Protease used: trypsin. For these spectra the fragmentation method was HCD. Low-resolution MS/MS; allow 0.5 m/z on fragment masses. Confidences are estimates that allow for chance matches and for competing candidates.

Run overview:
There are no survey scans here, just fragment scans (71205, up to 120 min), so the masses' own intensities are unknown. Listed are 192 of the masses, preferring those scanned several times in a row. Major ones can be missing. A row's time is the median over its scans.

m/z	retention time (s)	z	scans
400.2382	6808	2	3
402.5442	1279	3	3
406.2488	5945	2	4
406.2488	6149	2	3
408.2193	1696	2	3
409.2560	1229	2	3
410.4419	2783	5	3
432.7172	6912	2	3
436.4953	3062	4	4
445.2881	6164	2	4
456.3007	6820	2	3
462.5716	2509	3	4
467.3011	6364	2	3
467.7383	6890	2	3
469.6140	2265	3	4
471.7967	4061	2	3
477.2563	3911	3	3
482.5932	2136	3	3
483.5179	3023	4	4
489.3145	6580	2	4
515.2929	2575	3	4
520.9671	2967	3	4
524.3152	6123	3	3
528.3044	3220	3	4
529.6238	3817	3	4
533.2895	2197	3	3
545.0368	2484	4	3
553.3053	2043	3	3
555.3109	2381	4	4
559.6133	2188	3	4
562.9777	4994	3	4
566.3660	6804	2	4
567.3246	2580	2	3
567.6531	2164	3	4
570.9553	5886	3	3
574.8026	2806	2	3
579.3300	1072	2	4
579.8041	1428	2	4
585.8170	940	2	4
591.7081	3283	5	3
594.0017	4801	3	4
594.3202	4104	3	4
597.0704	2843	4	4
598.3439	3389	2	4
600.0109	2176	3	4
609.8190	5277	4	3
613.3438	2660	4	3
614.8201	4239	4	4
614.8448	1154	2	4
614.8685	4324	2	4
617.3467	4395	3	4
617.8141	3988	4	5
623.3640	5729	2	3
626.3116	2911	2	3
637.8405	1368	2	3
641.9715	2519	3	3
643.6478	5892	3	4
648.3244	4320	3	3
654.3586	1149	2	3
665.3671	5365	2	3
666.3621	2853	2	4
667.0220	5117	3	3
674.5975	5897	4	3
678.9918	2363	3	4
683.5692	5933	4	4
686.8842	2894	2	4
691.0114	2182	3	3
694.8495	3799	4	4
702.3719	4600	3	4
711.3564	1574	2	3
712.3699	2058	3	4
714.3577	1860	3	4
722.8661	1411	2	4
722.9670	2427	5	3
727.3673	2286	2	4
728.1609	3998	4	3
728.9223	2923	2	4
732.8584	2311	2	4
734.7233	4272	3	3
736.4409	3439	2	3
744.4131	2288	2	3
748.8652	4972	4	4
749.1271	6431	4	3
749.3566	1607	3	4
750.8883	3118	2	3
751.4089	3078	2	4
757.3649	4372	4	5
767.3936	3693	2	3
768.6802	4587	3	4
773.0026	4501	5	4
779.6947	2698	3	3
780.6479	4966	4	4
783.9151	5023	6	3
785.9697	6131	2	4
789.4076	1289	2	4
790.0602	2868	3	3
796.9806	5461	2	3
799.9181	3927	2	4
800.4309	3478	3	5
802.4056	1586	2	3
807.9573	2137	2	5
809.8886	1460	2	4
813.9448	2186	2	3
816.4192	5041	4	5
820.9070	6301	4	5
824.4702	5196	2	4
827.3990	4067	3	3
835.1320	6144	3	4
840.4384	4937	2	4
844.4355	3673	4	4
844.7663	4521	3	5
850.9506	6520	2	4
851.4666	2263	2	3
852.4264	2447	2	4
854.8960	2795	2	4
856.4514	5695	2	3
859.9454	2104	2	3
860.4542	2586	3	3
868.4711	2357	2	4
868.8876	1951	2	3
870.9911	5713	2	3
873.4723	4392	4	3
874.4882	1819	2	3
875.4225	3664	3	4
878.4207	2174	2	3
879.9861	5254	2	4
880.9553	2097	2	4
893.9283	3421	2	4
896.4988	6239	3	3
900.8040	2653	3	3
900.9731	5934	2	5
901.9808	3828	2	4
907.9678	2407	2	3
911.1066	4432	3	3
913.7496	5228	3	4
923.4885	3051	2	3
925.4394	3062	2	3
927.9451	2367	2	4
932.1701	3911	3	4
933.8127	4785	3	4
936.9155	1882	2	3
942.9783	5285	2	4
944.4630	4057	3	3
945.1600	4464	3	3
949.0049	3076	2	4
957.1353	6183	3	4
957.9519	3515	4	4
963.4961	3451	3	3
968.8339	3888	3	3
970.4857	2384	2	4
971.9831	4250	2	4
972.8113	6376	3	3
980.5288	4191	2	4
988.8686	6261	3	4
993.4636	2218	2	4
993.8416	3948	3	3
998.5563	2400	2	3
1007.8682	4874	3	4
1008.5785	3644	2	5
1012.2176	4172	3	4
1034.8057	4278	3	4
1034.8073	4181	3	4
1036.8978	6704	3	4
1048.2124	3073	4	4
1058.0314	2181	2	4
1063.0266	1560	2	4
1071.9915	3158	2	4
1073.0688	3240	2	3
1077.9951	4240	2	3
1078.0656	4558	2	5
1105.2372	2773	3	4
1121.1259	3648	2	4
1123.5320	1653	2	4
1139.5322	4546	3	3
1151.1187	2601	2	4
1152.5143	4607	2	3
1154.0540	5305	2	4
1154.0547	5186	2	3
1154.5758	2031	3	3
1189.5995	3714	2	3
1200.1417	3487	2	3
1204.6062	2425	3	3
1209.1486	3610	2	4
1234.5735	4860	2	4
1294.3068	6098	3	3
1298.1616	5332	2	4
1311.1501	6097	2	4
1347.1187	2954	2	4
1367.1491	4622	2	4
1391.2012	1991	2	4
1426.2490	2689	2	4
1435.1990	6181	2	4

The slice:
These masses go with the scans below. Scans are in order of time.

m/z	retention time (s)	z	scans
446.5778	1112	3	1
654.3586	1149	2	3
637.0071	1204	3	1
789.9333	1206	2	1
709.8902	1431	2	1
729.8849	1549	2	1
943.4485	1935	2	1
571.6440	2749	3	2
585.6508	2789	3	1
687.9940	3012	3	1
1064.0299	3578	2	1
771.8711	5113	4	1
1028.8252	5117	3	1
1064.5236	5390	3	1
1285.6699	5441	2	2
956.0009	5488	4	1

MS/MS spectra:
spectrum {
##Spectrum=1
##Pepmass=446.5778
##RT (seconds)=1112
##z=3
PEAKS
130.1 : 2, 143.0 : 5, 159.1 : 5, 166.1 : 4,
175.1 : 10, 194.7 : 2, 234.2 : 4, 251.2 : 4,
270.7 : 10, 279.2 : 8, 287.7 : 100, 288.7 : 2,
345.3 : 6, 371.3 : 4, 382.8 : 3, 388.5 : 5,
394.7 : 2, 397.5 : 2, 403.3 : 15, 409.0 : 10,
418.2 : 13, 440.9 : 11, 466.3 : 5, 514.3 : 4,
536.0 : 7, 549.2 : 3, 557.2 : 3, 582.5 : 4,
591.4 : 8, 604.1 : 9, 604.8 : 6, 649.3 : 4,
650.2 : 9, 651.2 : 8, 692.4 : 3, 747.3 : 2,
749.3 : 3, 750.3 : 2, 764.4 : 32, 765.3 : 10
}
Labelled peaks:
  159.1 immonium W
  166.1 y2++
  175.1 y1
  251.2 b2
  287.7 y4++
  345.3 y5++
  371.3 y3-NH3
  409.0 y9+++
  440.9 prec-H2O+++
  466.3 y7++
  557.2 y4-NH3
  582.5 b9++
  604.1 y9-H2O++ or y9-NH3++
  649.3 b5
  764.4 b6
  765.3 b6 13C
Plausible peptides:
1) IHRLEDWGRR (confidence 99%)

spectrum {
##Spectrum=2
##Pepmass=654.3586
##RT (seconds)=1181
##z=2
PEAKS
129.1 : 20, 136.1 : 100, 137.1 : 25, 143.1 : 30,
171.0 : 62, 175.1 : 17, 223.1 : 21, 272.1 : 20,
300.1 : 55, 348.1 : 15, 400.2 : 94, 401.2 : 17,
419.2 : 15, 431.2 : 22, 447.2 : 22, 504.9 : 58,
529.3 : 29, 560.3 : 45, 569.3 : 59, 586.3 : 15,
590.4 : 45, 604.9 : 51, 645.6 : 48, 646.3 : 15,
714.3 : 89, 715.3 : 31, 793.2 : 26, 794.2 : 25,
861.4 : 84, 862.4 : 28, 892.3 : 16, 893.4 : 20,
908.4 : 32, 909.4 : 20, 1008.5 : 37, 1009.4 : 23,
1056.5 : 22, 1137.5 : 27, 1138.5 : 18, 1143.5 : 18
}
Labelled peaks:
  143.1 a2
  171.0 b2
  272.1 a3
  300.1 b3
  400.2 y3
  401.2 y3 13C
  419.2 a4
  431.2 y7++
  447.2 b4
  504.9 y8++
  529.3 y4
  569.3 y9++
  604.9 y10++
  645.6 prec-H2O++
  646.3 prec-NH3++
  714.3 y6
  715.3 y6 13C
  861.4 y7
  862.4 y7 13C
  908.4 b8
  909.4 b8 13C
  1008.5 y8
  1009.4 y8 13C
  1137.5 y9
  1138.5 y9 13C
  1143.5 b10-H2O
Plausible peptides:
1) VAEFFGKEPRK (confidence 99%)

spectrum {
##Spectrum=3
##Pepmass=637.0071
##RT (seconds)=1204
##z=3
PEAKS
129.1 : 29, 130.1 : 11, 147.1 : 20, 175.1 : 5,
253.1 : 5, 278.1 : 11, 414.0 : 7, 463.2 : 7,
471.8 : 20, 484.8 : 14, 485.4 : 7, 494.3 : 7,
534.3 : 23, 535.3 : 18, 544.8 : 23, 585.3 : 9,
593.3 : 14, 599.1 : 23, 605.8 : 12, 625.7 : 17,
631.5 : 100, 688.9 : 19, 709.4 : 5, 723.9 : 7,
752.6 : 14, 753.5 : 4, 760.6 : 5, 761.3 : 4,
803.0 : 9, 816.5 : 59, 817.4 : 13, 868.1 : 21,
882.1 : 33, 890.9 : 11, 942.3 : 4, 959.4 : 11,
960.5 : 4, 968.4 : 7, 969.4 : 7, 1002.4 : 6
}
Labelled peaks:
  129.1 y1-H2O
  147.1 y1
  253.1 b2-NH3
  278.1 y2
  463.2 y4
  485.4 b8++
  544.8 b9-H2O++ or b14+++
  599.1 y10++
  723.9 b12++
  752.6 b13++
  816.5 b14++
  882.1 b15++
  969.4 b8
Plausible peptides:
1) LREEIAEQHRALGQMK (confidence 99%)

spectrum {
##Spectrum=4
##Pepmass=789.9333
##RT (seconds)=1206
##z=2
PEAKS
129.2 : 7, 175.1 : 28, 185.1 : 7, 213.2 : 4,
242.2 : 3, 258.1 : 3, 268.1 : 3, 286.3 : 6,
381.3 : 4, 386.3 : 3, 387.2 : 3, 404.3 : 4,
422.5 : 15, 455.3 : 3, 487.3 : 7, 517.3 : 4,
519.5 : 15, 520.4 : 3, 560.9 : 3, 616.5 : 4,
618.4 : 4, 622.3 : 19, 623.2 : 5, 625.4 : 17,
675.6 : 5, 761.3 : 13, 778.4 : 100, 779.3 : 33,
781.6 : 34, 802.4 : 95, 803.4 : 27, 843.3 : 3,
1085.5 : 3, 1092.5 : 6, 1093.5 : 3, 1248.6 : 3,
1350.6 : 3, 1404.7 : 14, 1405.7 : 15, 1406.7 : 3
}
Labelled peaks:
  175.1 y1
  185.1 a2
  213.2 b2
  422.5 y7++
  487.3 y4
  517.3 b5-NH3
  616.5 y5
  1085.5 y10-NH3
  1092.5 b10
  1093.5 b10 13C
  1404.7 b13
  1405.7 b13 13C
Plausible peptides:
1) LVTYGSDRAEALKR (confidence 90%)

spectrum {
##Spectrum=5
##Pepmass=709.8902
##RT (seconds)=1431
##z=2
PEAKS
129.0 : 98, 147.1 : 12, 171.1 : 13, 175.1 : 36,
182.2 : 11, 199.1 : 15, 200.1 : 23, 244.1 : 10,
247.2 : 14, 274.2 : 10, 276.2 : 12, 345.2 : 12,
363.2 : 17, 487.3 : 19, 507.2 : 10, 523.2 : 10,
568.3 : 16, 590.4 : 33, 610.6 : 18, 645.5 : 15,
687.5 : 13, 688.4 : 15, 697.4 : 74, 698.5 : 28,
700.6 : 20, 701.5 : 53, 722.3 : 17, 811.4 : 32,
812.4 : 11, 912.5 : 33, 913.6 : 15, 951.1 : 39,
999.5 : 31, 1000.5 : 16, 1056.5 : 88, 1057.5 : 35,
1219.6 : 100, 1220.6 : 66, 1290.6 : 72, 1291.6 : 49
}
Labelled peaks:
  175.1 y1
  182.2 b2-H2O
  200.1 b2
  274.2 y2
  345.2 b3-H2O
  363.2 b3
  487.3 y4
  507.2 b5
  610.6 y11++
  697.4 y6
  698.5 y6 13C
  700.6 prec-H2O++
  722.3 b7
  811.4 y7
  812.4 y7 13C
  912.5 y8
  913.6 y8 13C
  999.5 y9
  1000.5 y9 13C
  1056.5 y10
  1057.5 y10 13C
  1219.6 y11
  1220.6 y11 13C
  1290.6 y12
  1291.6 y12 13C
Plausible peptides:
1) KAYGSTNPINVVR (confidence 99%)

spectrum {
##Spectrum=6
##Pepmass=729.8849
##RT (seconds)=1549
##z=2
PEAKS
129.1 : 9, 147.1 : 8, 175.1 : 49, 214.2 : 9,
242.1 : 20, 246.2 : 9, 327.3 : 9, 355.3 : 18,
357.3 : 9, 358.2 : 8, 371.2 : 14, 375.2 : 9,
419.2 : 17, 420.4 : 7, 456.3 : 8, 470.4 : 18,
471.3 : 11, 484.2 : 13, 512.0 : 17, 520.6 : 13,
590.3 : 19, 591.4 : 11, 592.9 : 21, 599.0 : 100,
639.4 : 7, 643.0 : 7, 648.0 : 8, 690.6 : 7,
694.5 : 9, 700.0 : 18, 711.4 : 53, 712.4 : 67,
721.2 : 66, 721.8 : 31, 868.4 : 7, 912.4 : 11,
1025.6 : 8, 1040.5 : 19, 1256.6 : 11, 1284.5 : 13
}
Labelled peaks:
  175.1 y1
  419.2 b3 or y3
  470.4 b8++
  512.0 y9-H2O++ or b9-H2O++
  590.3 a5
  599.0 y10++
  643.0 b11++
  721.2 prec-H2O++
  721.8 prec-NH3++
  868.4 b7
  912.4 y8
  1040.5 y9 or b9
  1256.6 a11
  1284.5 b11
Plausible peptides:
1) FDRQALHATMLR (confidence 99%)

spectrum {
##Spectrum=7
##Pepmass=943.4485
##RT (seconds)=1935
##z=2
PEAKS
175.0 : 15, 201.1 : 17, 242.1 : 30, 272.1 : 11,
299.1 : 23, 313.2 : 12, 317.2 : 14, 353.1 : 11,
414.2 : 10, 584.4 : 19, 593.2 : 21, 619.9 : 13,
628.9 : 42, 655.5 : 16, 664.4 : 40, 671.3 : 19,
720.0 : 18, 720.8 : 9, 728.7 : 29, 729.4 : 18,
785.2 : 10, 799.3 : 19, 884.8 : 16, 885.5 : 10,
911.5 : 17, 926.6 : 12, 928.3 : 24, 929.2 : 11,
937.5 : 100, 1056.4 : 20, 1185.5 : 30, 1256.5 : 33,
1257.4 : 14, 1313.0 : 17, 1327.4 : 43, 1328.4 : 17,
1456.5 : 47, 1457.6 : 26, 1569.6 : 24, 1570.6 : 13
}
Labelled peaks:
  299.1 y3-H2O
  317.2 y3
  414.2 b3
  593.2 b9++
  628.9 b10++
  664.4 b11++
  671.3 b5
  728.7 b12++
  785.2 b13++
  799.3 b6
  884.8 b15++
  928.3 b7
  929.2 b7 13C
  1056.4 b8
  1185.5 b9
  1256.5 b10
  1257.4 b10 13C
  1327.4 b11
  1328.4 b11 13C
  1456.5 b12
  1457.6 b12 13C
  1569.6 b13
  1570.6 b13 13C
Plausible peptides:
1) ERQEQQEQEAAELQAV (confidence 99%)

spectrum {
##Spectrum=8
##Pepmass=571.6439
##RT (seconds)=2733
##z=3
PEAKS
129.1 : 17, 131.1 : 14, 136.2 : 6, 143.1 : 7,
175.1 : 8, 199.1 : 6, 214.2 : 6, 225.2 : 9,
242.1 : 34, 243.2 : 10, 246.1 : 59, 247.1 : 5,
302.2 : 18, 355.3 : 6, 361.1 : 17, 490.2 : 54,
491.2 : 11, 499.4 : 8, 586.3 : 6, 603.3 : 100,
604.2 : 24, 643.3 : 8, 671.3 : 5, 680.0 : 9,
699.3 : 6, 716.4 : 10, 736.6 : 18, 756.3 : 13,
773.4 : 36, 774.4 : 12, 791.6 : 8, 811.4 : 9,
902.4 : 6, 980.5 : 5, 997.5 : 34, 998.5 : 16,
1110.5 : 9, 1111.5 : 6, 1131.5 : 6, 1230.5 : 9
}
Labelled peaks:
  175.1 y1
  214.2 a2
  225.2 b2-NH3
  242.1 b2
  246.1 y2
  302.2 y5++
  355.3 b3
  361.1 y3
  490.2 y4
  491.2 y4 13C
  499.4 b9++
  586.3 y5-NH3
  603.3 y5
  604.2 y5 13C
  680.0 y12++
  699.3 y6-NH3
  716.4 y6
  736.6 y13++
  756.3 y7-NH3
  773.4 y7
  774.4 y7 13C
  791.6 y14-H2O++
  811.4 b7
  902.4 y8
  980.5 b9-NH3
  997.5 b9
  998.5 b9 13C
  1110.5 b10
  1111.5 b10 13C
  1131.5 y10
  1230.5 y11
Plausible peptides:
1) LQIKVNDEGIIEDAR (confidence 99%)

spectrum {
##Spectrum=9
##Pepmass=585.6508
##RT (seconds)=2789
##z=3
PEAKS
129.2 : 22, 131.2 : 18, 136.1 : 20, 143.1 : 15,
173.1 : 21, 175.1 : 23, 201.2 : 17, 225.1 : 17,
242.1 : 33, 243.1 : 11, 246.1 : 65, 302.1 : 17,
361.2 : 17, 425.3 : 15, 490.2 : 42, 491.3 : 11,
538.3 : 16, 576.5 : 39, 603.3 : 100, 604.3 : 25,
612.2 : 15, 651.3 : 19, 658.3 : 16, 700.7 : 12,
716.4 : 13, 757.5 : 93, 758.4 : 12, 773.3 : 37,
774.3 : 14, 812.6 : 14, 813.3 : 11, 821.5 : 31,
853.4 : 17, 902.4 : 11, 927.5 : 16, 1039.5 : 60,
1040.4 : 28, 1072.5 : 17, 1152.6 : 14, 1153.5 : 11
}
Labelled peaks:
  175.1 y1
  225.1 b2-NH3
  242.1 b2
  246.1 y2
  302.1 y5++
  361.2 y3
  490.2 y4
  491.3 y4 13C
  576.5 b10++
  603.3 y5
  604.3 y5 13C
  700.7 y12++
  716.4 y6
  757.5 y13++
  773.3 y7
  774.3 y7 13C
  812.6 y14-H2O++
  821.5 y14++
  853.4 b7
  902.4 y8
  1039.5 b9
  1040.4 b9 13C
  1152.6 b10
  1153.5 b10 13C
Plausible peptides:
1) LQIK[+42.0106]VNDEGIIEDAR (confidence 25%)

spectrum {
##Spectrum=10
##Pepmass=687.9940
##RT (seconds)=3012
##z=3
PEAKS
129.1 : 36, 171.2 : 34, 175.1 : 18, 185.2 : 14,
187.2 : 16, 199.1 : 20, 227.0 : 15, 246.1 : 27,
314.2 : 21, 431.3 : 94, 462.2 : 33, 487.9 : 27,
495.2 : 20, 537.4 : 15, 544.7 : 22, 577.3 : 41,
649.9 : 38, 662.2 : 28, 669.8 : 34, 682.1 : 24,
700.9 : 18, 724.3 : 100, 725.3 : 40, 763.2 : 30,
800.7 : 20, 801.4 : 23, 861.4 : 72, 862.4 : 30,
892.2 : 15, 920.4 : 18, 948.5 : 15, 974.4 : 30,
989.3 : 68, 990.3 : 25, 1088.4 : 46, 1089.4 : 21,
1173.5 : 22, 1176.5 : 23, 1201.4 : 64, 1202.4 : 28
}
Labelled peaks:
  175.1 y1
  462.2 y4
  487.9 y8++
  495.2 b9++
  537.4 y9++
  544.7 b10++
  577.3 y5
  649.9 y17+++
  662.2 b6
  669.8 b12++
  682.1 prec-H2O+++
  700.9 y12++
  724.3 y6
  725.3 y6 13C
  763.2 b7
  800.7 b14++
  861.4 y7
  862.4 y7 13C
  974.4 y8 or y17++
  989.3 b9
  990.3 b9 13C
  1088.4 b10
  1089.4 b10 13C
  1201.4 b11
  1202.4 b11 13C
Plausible peptides:
1) DSMRGDTPEVLHFDISSR (confidence 99%)

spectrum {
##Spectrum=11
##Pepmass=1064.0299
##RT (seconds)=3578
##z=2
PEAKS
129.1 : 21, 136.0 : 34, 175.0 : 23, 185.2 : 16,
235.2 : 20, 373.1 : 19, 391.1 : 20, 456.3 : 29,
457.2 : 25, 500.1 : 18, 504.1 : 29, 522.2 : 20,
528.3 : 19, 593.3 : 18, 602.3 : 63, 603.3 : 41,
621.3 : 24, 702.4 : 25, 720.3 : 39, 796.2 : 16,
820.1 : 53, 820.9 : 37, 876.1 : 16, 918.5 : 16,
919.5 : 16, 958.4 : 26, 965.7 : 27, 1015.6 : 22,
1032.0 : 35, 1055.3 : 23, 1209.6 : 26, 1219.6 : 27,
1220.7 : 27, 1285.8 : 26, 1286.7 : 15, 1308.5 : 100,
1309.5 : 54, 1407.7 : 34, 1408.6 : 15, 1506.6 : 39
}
Labelled peaks:
  136.0 immonium Y
  391.1 b4-H2O
  504.1 b5-H2O
  522.2 b5
  593.3 a6
  621.3 b6
  702.4 b7-H2O
  720.3 b7
  918.5 y8
  1015.6 b10
  1055.3 y9
  1209.6 b12
  1308.5 y12
  1309.5 y12 13C
  1407.7 y13
  1408.6 y13 13C
  1506.6 y14
Plausible peptides:
1) GYTSLVVVPVGHHSVEDFNA (confidence 90%)

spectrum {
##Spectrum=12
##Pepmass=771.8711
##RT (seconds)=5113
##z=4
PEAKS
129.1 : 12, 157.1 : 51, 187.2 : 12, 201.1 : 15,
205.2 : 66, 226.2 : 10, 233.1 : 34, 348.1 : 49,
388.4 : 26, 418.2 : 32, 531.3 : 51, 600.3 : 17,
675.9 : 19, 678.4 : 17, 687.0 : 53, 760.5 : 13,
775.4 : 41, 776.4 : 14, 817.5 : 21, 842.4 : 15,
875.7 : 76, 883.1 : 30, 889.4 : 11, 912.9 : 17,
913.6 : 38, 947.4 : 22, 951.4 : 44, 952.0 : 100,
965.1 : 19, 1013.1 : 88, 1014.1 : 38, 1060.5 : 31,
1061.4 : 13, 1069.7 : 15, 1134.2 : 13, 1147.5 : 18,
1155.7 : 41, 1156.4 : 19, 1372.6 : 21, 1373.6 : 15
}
Labelled peaks:
  157.1 y1-H2O
  205.2 a2
  233.1 b2
  348.1 b3
  388.4 y6++
  418.2 y3
  531.3 y4
  675.9 y16+++
  678.4 y5
  687.0 y11++
  760.5 y12++
  775.4 y6
  776.4 y6 13C
  817.5 y13++
  875.7 y22+++
  883.1 y14++
  889.4 y7
  947.4 b9
  951.4 y24+++
  1013.1 y16++
  1060.5 b10
  1061.4 b10 13C
  1069.7 y17++
  1134.2 y18++
  1147.5 y9
  1155.7 b20++
  1372.6 y11
  1373.6 y11 13C
Plausible peptides:
1) TMDIGGDKELPYMNFPKEENPFLGWR (confidence 99%)

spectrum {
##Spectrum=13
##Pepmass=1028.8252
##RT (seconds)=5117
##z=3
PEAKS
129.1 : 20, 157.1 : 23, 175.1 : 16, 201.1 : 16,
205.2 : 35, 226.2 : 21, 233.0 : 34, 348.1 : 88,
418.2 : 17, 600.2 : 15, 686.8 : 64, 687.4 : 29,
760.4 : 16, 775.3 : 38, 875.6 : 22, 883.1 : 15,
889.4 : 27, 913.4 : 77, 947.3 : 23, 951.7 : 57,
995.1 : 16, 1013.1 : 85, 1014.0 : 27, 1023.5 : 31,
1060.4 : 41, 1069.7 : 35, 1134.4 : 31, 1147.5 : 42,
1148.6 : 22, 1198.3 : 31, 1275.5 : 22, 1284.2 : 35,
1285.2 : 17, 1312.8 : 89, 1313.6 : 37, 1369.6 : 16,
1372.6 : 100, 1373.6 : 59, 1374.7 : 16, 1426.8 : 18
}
Same neutral mass as scan 12, at another charge and at about the same time. Shared peaks include scan 12's y11++, y12++, y14++, y16++, y17++, y18++, y22+++ and y24+++.
Labelled peaks:
  157.1 y1-H2O
  175.1 y1
  205.2 a2
  233.0 b2
  348.1 b3
  418.2 y3
  686.8 y11++
  760.4 y12++
  775.3 y6
  875.6 y22+++
  883.1 y14++
  889.4 y7
  913.4 y23+++
  947.3 b9
  951.7 y24+++
  995.1 y25+++
  1013.1 y16++
  1060.4 b10
  1069.7 y17++
  1134.4 y18++
  1147.5 y9
  1148.6 y9 13C
  1198.3 y19++
  1275.5 y10
  1284.2 y21++
  1312.8 y22++
  1369.6 y23++
  1372.6 y11
  1373.6 y11 13C
  1426.8 y24++
Plausible peptides:
1) TMDIGGDKELPYMNFPKEENPFLGWR (confidence 99%)

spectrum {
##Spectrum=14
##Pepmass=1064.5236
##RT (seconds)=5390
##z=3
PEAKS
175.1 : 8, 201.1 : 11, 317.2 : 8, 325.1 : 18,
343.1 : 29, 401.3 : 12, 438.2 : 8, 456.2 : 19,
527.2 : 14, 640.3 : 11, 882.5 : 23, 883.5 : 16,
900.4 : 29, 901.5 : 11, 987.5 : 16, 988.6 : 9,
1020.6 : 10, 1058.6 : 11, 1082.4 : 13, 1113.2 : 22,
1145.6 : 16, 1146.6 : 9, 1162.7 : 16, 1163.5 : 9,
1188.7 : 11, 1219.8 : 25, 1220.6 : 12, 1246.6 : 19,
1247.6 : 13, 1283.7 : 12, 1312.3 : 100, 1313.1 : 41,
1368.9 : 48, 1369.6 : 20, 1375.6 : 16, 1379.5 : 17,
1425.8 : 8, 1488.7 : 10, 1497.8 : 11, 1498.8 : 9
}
Labelled peaks: no assignments
Plausible peptides: no peptide assigned

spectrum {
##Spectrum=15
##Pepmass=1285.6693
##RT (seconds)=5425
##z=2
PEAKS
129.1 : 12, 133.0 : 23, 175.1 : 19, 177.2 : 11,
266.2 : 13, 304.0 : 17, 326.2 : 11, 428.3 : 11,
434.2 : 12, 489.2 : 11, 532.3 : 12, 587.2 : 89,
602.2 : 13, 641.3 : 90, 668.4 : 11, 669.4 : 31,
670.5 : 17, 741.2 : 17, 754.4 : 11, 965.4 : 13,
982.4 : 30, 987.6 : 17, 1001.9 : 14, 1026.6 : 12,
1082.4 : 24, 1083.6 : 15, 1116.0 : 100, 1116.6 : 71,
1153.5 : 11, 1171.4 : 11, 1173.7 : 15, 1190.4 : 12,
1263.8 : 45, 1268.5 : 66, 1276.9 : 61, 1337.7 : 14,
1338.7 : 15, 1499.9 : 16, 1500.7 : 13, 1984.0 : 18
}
Labelled peaks:
  175.1 y1
  587.2 y5
  669.4 y13-H2O++
  987.6 y9
  1001.9 y18++
  1116.0 y20++
  1173.7 y21++
  1276.9 prec-H2O++
  1337.7 y13-H2O
  1338.7 y13-NH3
  1984.0 b18
Plausible peptides:
1) [-17.0265]-QLDQTTQRFNVGLVAITDVQNAR (confidence 90%)

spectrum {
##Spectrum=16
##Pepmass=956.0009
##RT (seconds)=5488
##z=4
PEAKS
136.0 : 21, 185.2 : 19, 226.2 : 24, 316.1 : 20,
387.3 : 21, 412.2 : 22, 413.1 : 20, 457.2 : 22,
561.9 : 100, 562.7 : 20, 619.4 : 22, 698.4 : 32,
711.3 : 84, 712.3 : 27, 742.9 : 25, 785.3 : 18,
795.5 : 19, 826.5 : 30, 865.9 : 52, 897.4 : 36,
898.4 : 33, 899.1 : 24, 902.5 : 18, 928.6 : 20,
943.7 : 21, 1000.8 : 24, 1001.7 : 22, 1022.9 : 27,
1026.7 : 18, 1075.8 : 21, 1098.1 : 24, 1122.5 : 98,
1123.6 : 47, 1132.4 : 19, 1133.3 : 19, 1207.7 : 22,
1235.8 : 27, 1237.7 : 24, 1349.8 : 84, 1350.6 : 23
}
Labelled peaks:
  387.3 y3
  561.9 y10++
  619.4 y11++
  698.4 b6-NH3
  711.3 y6
  712.3 y6 13C
  742.9 b13++
  826.5 y7
  897.4 y8
  1000.8 b18++
  1122.5 y10
  1123.6 y10 13C
  1235.8 b23++
  1237.7 y11
  1349.8 b25++
Plausible peptides:
1) FLLGRKEEEAVLVGGEWSPSLDGLDPQADPQVLVR via the M+1 peak (confidence 75%)

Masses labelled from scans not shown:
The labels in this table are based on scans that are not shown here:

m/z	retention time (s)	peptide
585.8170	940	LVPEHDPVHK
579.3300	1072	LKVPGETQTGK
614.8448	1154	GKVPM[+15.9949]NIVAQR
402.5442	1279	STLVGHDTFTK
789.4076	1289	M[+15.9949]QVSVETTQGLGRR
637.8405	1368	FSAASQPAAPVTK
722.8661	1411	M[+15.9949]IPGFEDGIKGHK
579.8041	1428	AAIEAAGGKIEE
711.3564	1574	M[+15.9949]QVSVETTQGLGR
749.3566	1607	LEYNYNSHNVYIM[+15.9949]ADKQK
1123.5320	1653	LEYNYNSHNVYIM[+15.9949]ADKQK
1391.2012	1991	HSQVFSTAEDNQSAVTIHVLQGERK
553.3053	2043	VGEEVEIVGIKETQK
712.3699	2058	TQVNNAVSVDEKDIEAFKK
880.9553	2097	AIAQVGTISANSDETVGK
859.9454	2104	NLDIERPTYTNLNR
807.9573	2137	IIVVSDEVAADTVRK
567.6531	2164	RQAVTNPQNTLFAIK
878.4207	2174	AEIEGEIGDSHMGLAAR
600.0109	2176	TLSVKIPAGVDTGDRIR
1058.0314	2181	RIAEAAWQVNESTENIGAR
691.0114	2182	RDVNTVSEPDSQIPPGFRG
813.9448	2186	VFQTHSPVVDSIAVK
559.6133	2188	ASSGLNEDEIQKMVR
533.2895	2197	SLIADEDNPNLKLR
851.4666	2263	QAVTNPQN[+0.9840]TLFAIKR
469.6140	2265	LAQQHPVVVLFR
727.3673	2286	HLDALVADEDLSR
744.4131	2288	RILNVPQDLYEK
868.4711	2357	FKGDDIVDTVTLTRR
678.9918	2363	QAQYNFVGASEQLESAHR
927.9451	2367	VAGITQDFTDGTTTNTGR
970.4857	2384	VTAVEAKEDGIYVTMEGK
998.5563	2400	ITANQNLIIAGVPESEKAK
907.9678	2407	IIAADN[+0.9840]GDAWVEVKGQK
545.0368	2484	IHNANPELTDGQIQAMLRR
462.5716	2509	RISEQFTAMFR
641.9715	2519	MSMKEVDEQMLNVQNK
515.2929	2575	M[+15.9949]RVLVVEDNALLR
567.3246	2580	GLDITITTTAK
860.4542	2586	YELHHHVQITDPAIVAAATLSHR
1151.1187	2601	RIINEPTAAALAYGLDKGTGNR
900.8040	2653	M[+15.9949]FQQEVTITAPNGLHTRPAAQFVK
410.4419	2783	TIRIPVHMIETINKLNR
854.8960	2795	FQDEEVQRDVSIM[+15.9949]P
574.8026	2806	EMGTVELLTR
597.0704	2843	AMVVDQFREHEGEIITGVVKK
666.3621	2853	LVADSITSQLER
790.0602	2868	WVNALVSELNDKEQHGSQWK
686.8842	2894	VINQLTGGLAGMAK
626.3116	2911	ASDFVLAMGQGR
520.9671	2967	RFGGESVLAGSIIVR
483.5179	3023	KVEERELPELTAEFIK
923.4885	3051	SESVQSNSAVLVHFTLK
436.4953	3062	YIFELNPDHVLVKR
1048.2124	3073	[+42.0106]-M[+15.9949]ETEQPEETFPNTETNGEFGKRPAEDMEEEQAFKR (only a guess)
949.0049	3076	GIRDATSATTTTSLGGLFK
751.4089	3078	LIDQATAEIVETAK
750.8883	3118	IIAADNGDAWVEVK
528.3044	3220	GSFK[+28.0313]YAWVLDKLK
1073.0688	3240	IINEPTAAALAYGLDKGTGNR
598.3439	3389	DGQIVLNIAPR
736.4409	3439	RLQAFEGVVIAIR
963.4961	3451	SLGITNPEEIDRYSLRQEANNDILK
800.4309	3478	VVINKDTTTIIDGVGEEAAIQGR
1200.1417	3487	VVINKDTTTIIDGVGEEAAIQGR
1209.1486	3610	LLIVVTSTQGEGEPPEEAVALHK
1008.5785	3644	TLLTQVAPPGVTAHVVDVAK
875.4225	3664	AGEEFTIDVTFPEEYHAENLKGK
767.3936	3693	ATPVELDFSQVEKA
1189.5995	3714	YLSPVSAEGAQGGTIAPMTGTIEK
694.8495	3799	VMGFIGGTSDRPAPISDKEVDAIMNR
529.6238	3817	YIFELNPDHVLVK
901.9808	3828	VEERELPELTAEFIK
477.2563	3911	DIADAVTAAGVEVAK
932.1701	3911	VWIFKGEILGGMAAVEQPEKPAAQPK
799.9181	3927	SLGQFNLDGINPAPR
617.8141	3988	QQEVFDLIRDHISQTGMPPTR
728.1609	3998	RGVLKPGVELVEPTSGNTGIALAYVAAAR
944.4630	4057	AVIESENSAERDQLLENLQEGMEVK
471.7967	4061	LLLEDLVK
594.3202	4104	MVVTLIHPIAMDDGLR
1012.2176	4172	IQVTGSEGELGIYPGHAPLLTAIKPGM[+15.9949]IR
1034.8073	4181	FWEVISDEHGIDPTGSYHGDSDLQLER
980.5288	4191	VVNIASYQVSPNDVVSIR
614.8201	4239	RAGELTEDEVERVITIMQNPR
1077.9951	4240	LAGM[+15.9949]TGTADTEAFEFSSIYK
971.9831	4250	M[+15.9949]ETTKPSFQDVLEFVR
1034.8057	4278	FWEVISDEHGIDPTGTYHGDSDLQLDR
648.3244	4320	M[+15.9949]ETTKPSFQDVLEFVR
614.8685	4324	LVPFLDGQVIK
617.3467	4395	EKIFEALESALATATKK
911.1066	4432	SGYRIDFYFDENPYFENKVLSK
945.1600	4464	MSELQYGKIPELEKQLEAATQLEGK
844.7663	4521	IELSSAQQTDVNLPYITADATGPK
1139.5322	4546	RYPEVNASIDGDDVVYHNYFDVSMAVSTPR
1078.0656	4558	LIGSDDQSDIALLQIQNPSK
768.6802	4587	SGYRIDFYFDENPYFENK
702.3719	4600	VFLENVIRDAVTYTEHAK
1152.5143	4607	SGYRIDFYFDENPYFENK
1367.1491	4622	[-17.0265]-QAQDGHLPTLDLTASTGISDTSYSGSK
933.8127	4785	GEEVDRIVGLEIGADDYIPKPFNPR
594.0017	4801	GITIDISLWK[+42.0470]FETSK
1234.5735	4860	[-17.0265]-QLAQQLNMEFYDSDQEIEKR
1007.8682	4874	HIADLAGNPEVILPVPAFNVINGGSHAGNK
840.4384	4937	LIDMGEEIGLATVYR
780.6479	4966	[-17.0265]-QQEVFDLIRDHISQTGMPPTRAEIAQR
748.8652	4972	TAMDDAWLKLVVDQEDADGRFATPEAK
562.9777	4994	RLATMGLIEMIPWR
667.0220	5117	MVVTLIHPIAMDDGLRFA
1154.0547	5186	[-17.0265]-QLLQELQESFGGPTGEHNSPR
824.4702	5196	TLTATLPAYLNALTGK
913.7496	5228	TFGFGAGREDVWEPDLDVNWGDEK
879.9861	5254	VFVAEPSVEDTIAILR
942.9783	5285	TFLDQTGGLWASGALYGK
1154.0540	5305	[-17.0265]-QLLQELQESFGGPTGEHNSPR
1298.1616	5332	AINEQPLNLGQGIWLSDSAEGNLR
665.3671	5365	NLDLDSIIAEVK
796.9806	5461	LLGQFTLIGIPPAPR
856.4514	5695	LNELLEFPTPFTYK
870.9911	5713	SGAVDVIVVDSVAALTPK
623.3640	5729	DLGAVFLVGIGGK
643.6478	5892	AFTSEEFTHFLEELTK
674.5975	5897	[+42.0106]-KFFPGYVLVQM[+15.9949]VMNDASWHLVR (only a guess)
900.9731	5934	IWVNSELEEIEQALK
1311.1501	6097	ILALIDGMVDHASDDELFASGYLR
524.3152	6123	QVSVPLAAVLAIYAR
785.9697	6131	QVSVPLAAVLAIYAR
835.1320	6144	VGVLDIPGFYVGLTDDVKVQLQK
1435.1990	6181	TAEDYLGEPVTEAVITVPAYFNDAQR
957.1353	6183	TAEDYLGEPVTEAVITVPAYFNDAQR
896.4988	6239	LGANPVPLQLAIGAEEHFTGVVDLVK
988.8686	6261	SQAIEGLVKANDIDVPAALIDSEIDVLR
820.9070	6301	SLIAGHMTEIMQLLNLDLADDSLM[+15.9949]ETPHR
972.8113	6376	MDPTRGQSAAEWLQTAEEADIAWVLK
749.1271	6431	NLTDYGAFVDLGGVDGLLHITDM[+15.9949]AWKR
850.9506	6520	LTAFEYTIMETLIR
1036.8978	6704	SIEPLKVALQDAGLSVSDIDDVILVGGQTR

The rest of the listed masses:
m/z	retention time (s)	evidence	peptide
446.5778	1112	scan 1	IHRLEDWGRR
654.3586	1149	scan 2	VAEFFGKEPRK
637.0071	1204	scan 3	LREEIAEQHRALGQMK
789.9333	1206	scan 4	LVTYGSDRAEALKR
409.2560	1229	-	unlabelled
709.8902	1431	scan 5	KAYGSTNPINVVR
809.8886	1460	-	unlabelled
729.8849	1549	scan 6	FDRQALHATMLR
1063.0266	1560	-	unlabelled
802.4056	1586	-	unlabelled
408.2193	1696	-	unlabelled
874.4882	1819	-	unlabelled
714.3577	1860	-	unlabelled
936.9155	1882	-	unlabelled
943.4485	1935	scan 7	ERQEQQEQEAAELQAV
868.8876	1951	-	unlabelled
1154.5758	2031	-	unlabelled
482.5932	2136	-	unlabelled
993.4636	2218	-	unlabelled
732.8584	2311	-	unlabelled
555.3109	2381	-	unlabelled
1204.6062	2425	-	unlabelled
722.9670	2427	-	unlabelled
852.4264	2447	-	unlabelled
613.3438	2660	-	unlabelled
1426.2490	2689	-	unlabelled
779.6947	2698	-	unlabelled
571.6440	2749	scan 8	LQIKVNDEGIIEDAR
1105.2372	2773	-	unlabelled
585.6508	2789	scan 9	LQIK[+42.0106]VNDEGIIEDAR (only a guess)
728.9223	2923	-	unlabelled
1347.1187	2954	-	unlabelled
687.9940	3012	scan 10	DSMRGDTPEVLHFDISSR
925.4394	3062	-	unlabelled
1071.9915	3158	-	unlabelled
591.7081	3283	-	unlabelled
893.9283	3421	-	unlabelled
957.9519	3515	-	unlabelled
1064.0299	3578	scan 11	GYTSLVVVPVGHHSVEDFNA
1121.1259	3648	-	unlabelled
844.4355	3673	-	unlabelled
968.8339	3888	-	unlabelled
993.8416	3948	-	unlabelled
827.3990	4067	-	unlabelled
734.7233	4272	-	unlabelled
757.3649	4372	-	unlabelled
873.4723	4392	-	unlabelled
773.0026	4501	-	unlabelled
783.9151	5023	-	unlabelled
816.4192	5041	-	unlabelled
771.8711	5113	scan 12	TMDIGGDKELPYMNFPKEENPFLGWR
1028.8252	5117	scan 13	TMDIGGDKELPYMNFPKEENPFLGWR
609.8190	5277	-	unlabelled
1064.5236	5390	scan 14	unlabelled
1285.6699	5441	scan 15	[-17.0265]-QLDQTTQRFNVGLVAITDVQNAR
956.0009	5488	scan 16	FLLGRKEEEAVLVGGEWSPSLDGLDPQADPQVLVR via the M+1 peak (uncertain)
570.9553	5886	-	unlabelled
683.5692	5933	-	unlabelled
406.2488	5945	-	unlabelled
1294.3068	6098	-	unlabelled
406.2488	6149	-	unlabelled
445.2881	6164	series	probably a PEG-type polymer or detergent, in a series with steps of C2H4O
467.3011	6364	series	probably a PEG-type polymer or detergent, in a series with steps of C2H4O
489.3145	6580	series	probably a PEG-type polymer or detergent, in a series with steps of C2H4O
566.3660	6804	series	probably a PEG-type polymer or detergent, in a series with steps of C2H4O
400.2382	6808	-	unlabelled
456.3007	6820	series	probably a PEG-type polymer or detergent, in a series with steps of C2H4O
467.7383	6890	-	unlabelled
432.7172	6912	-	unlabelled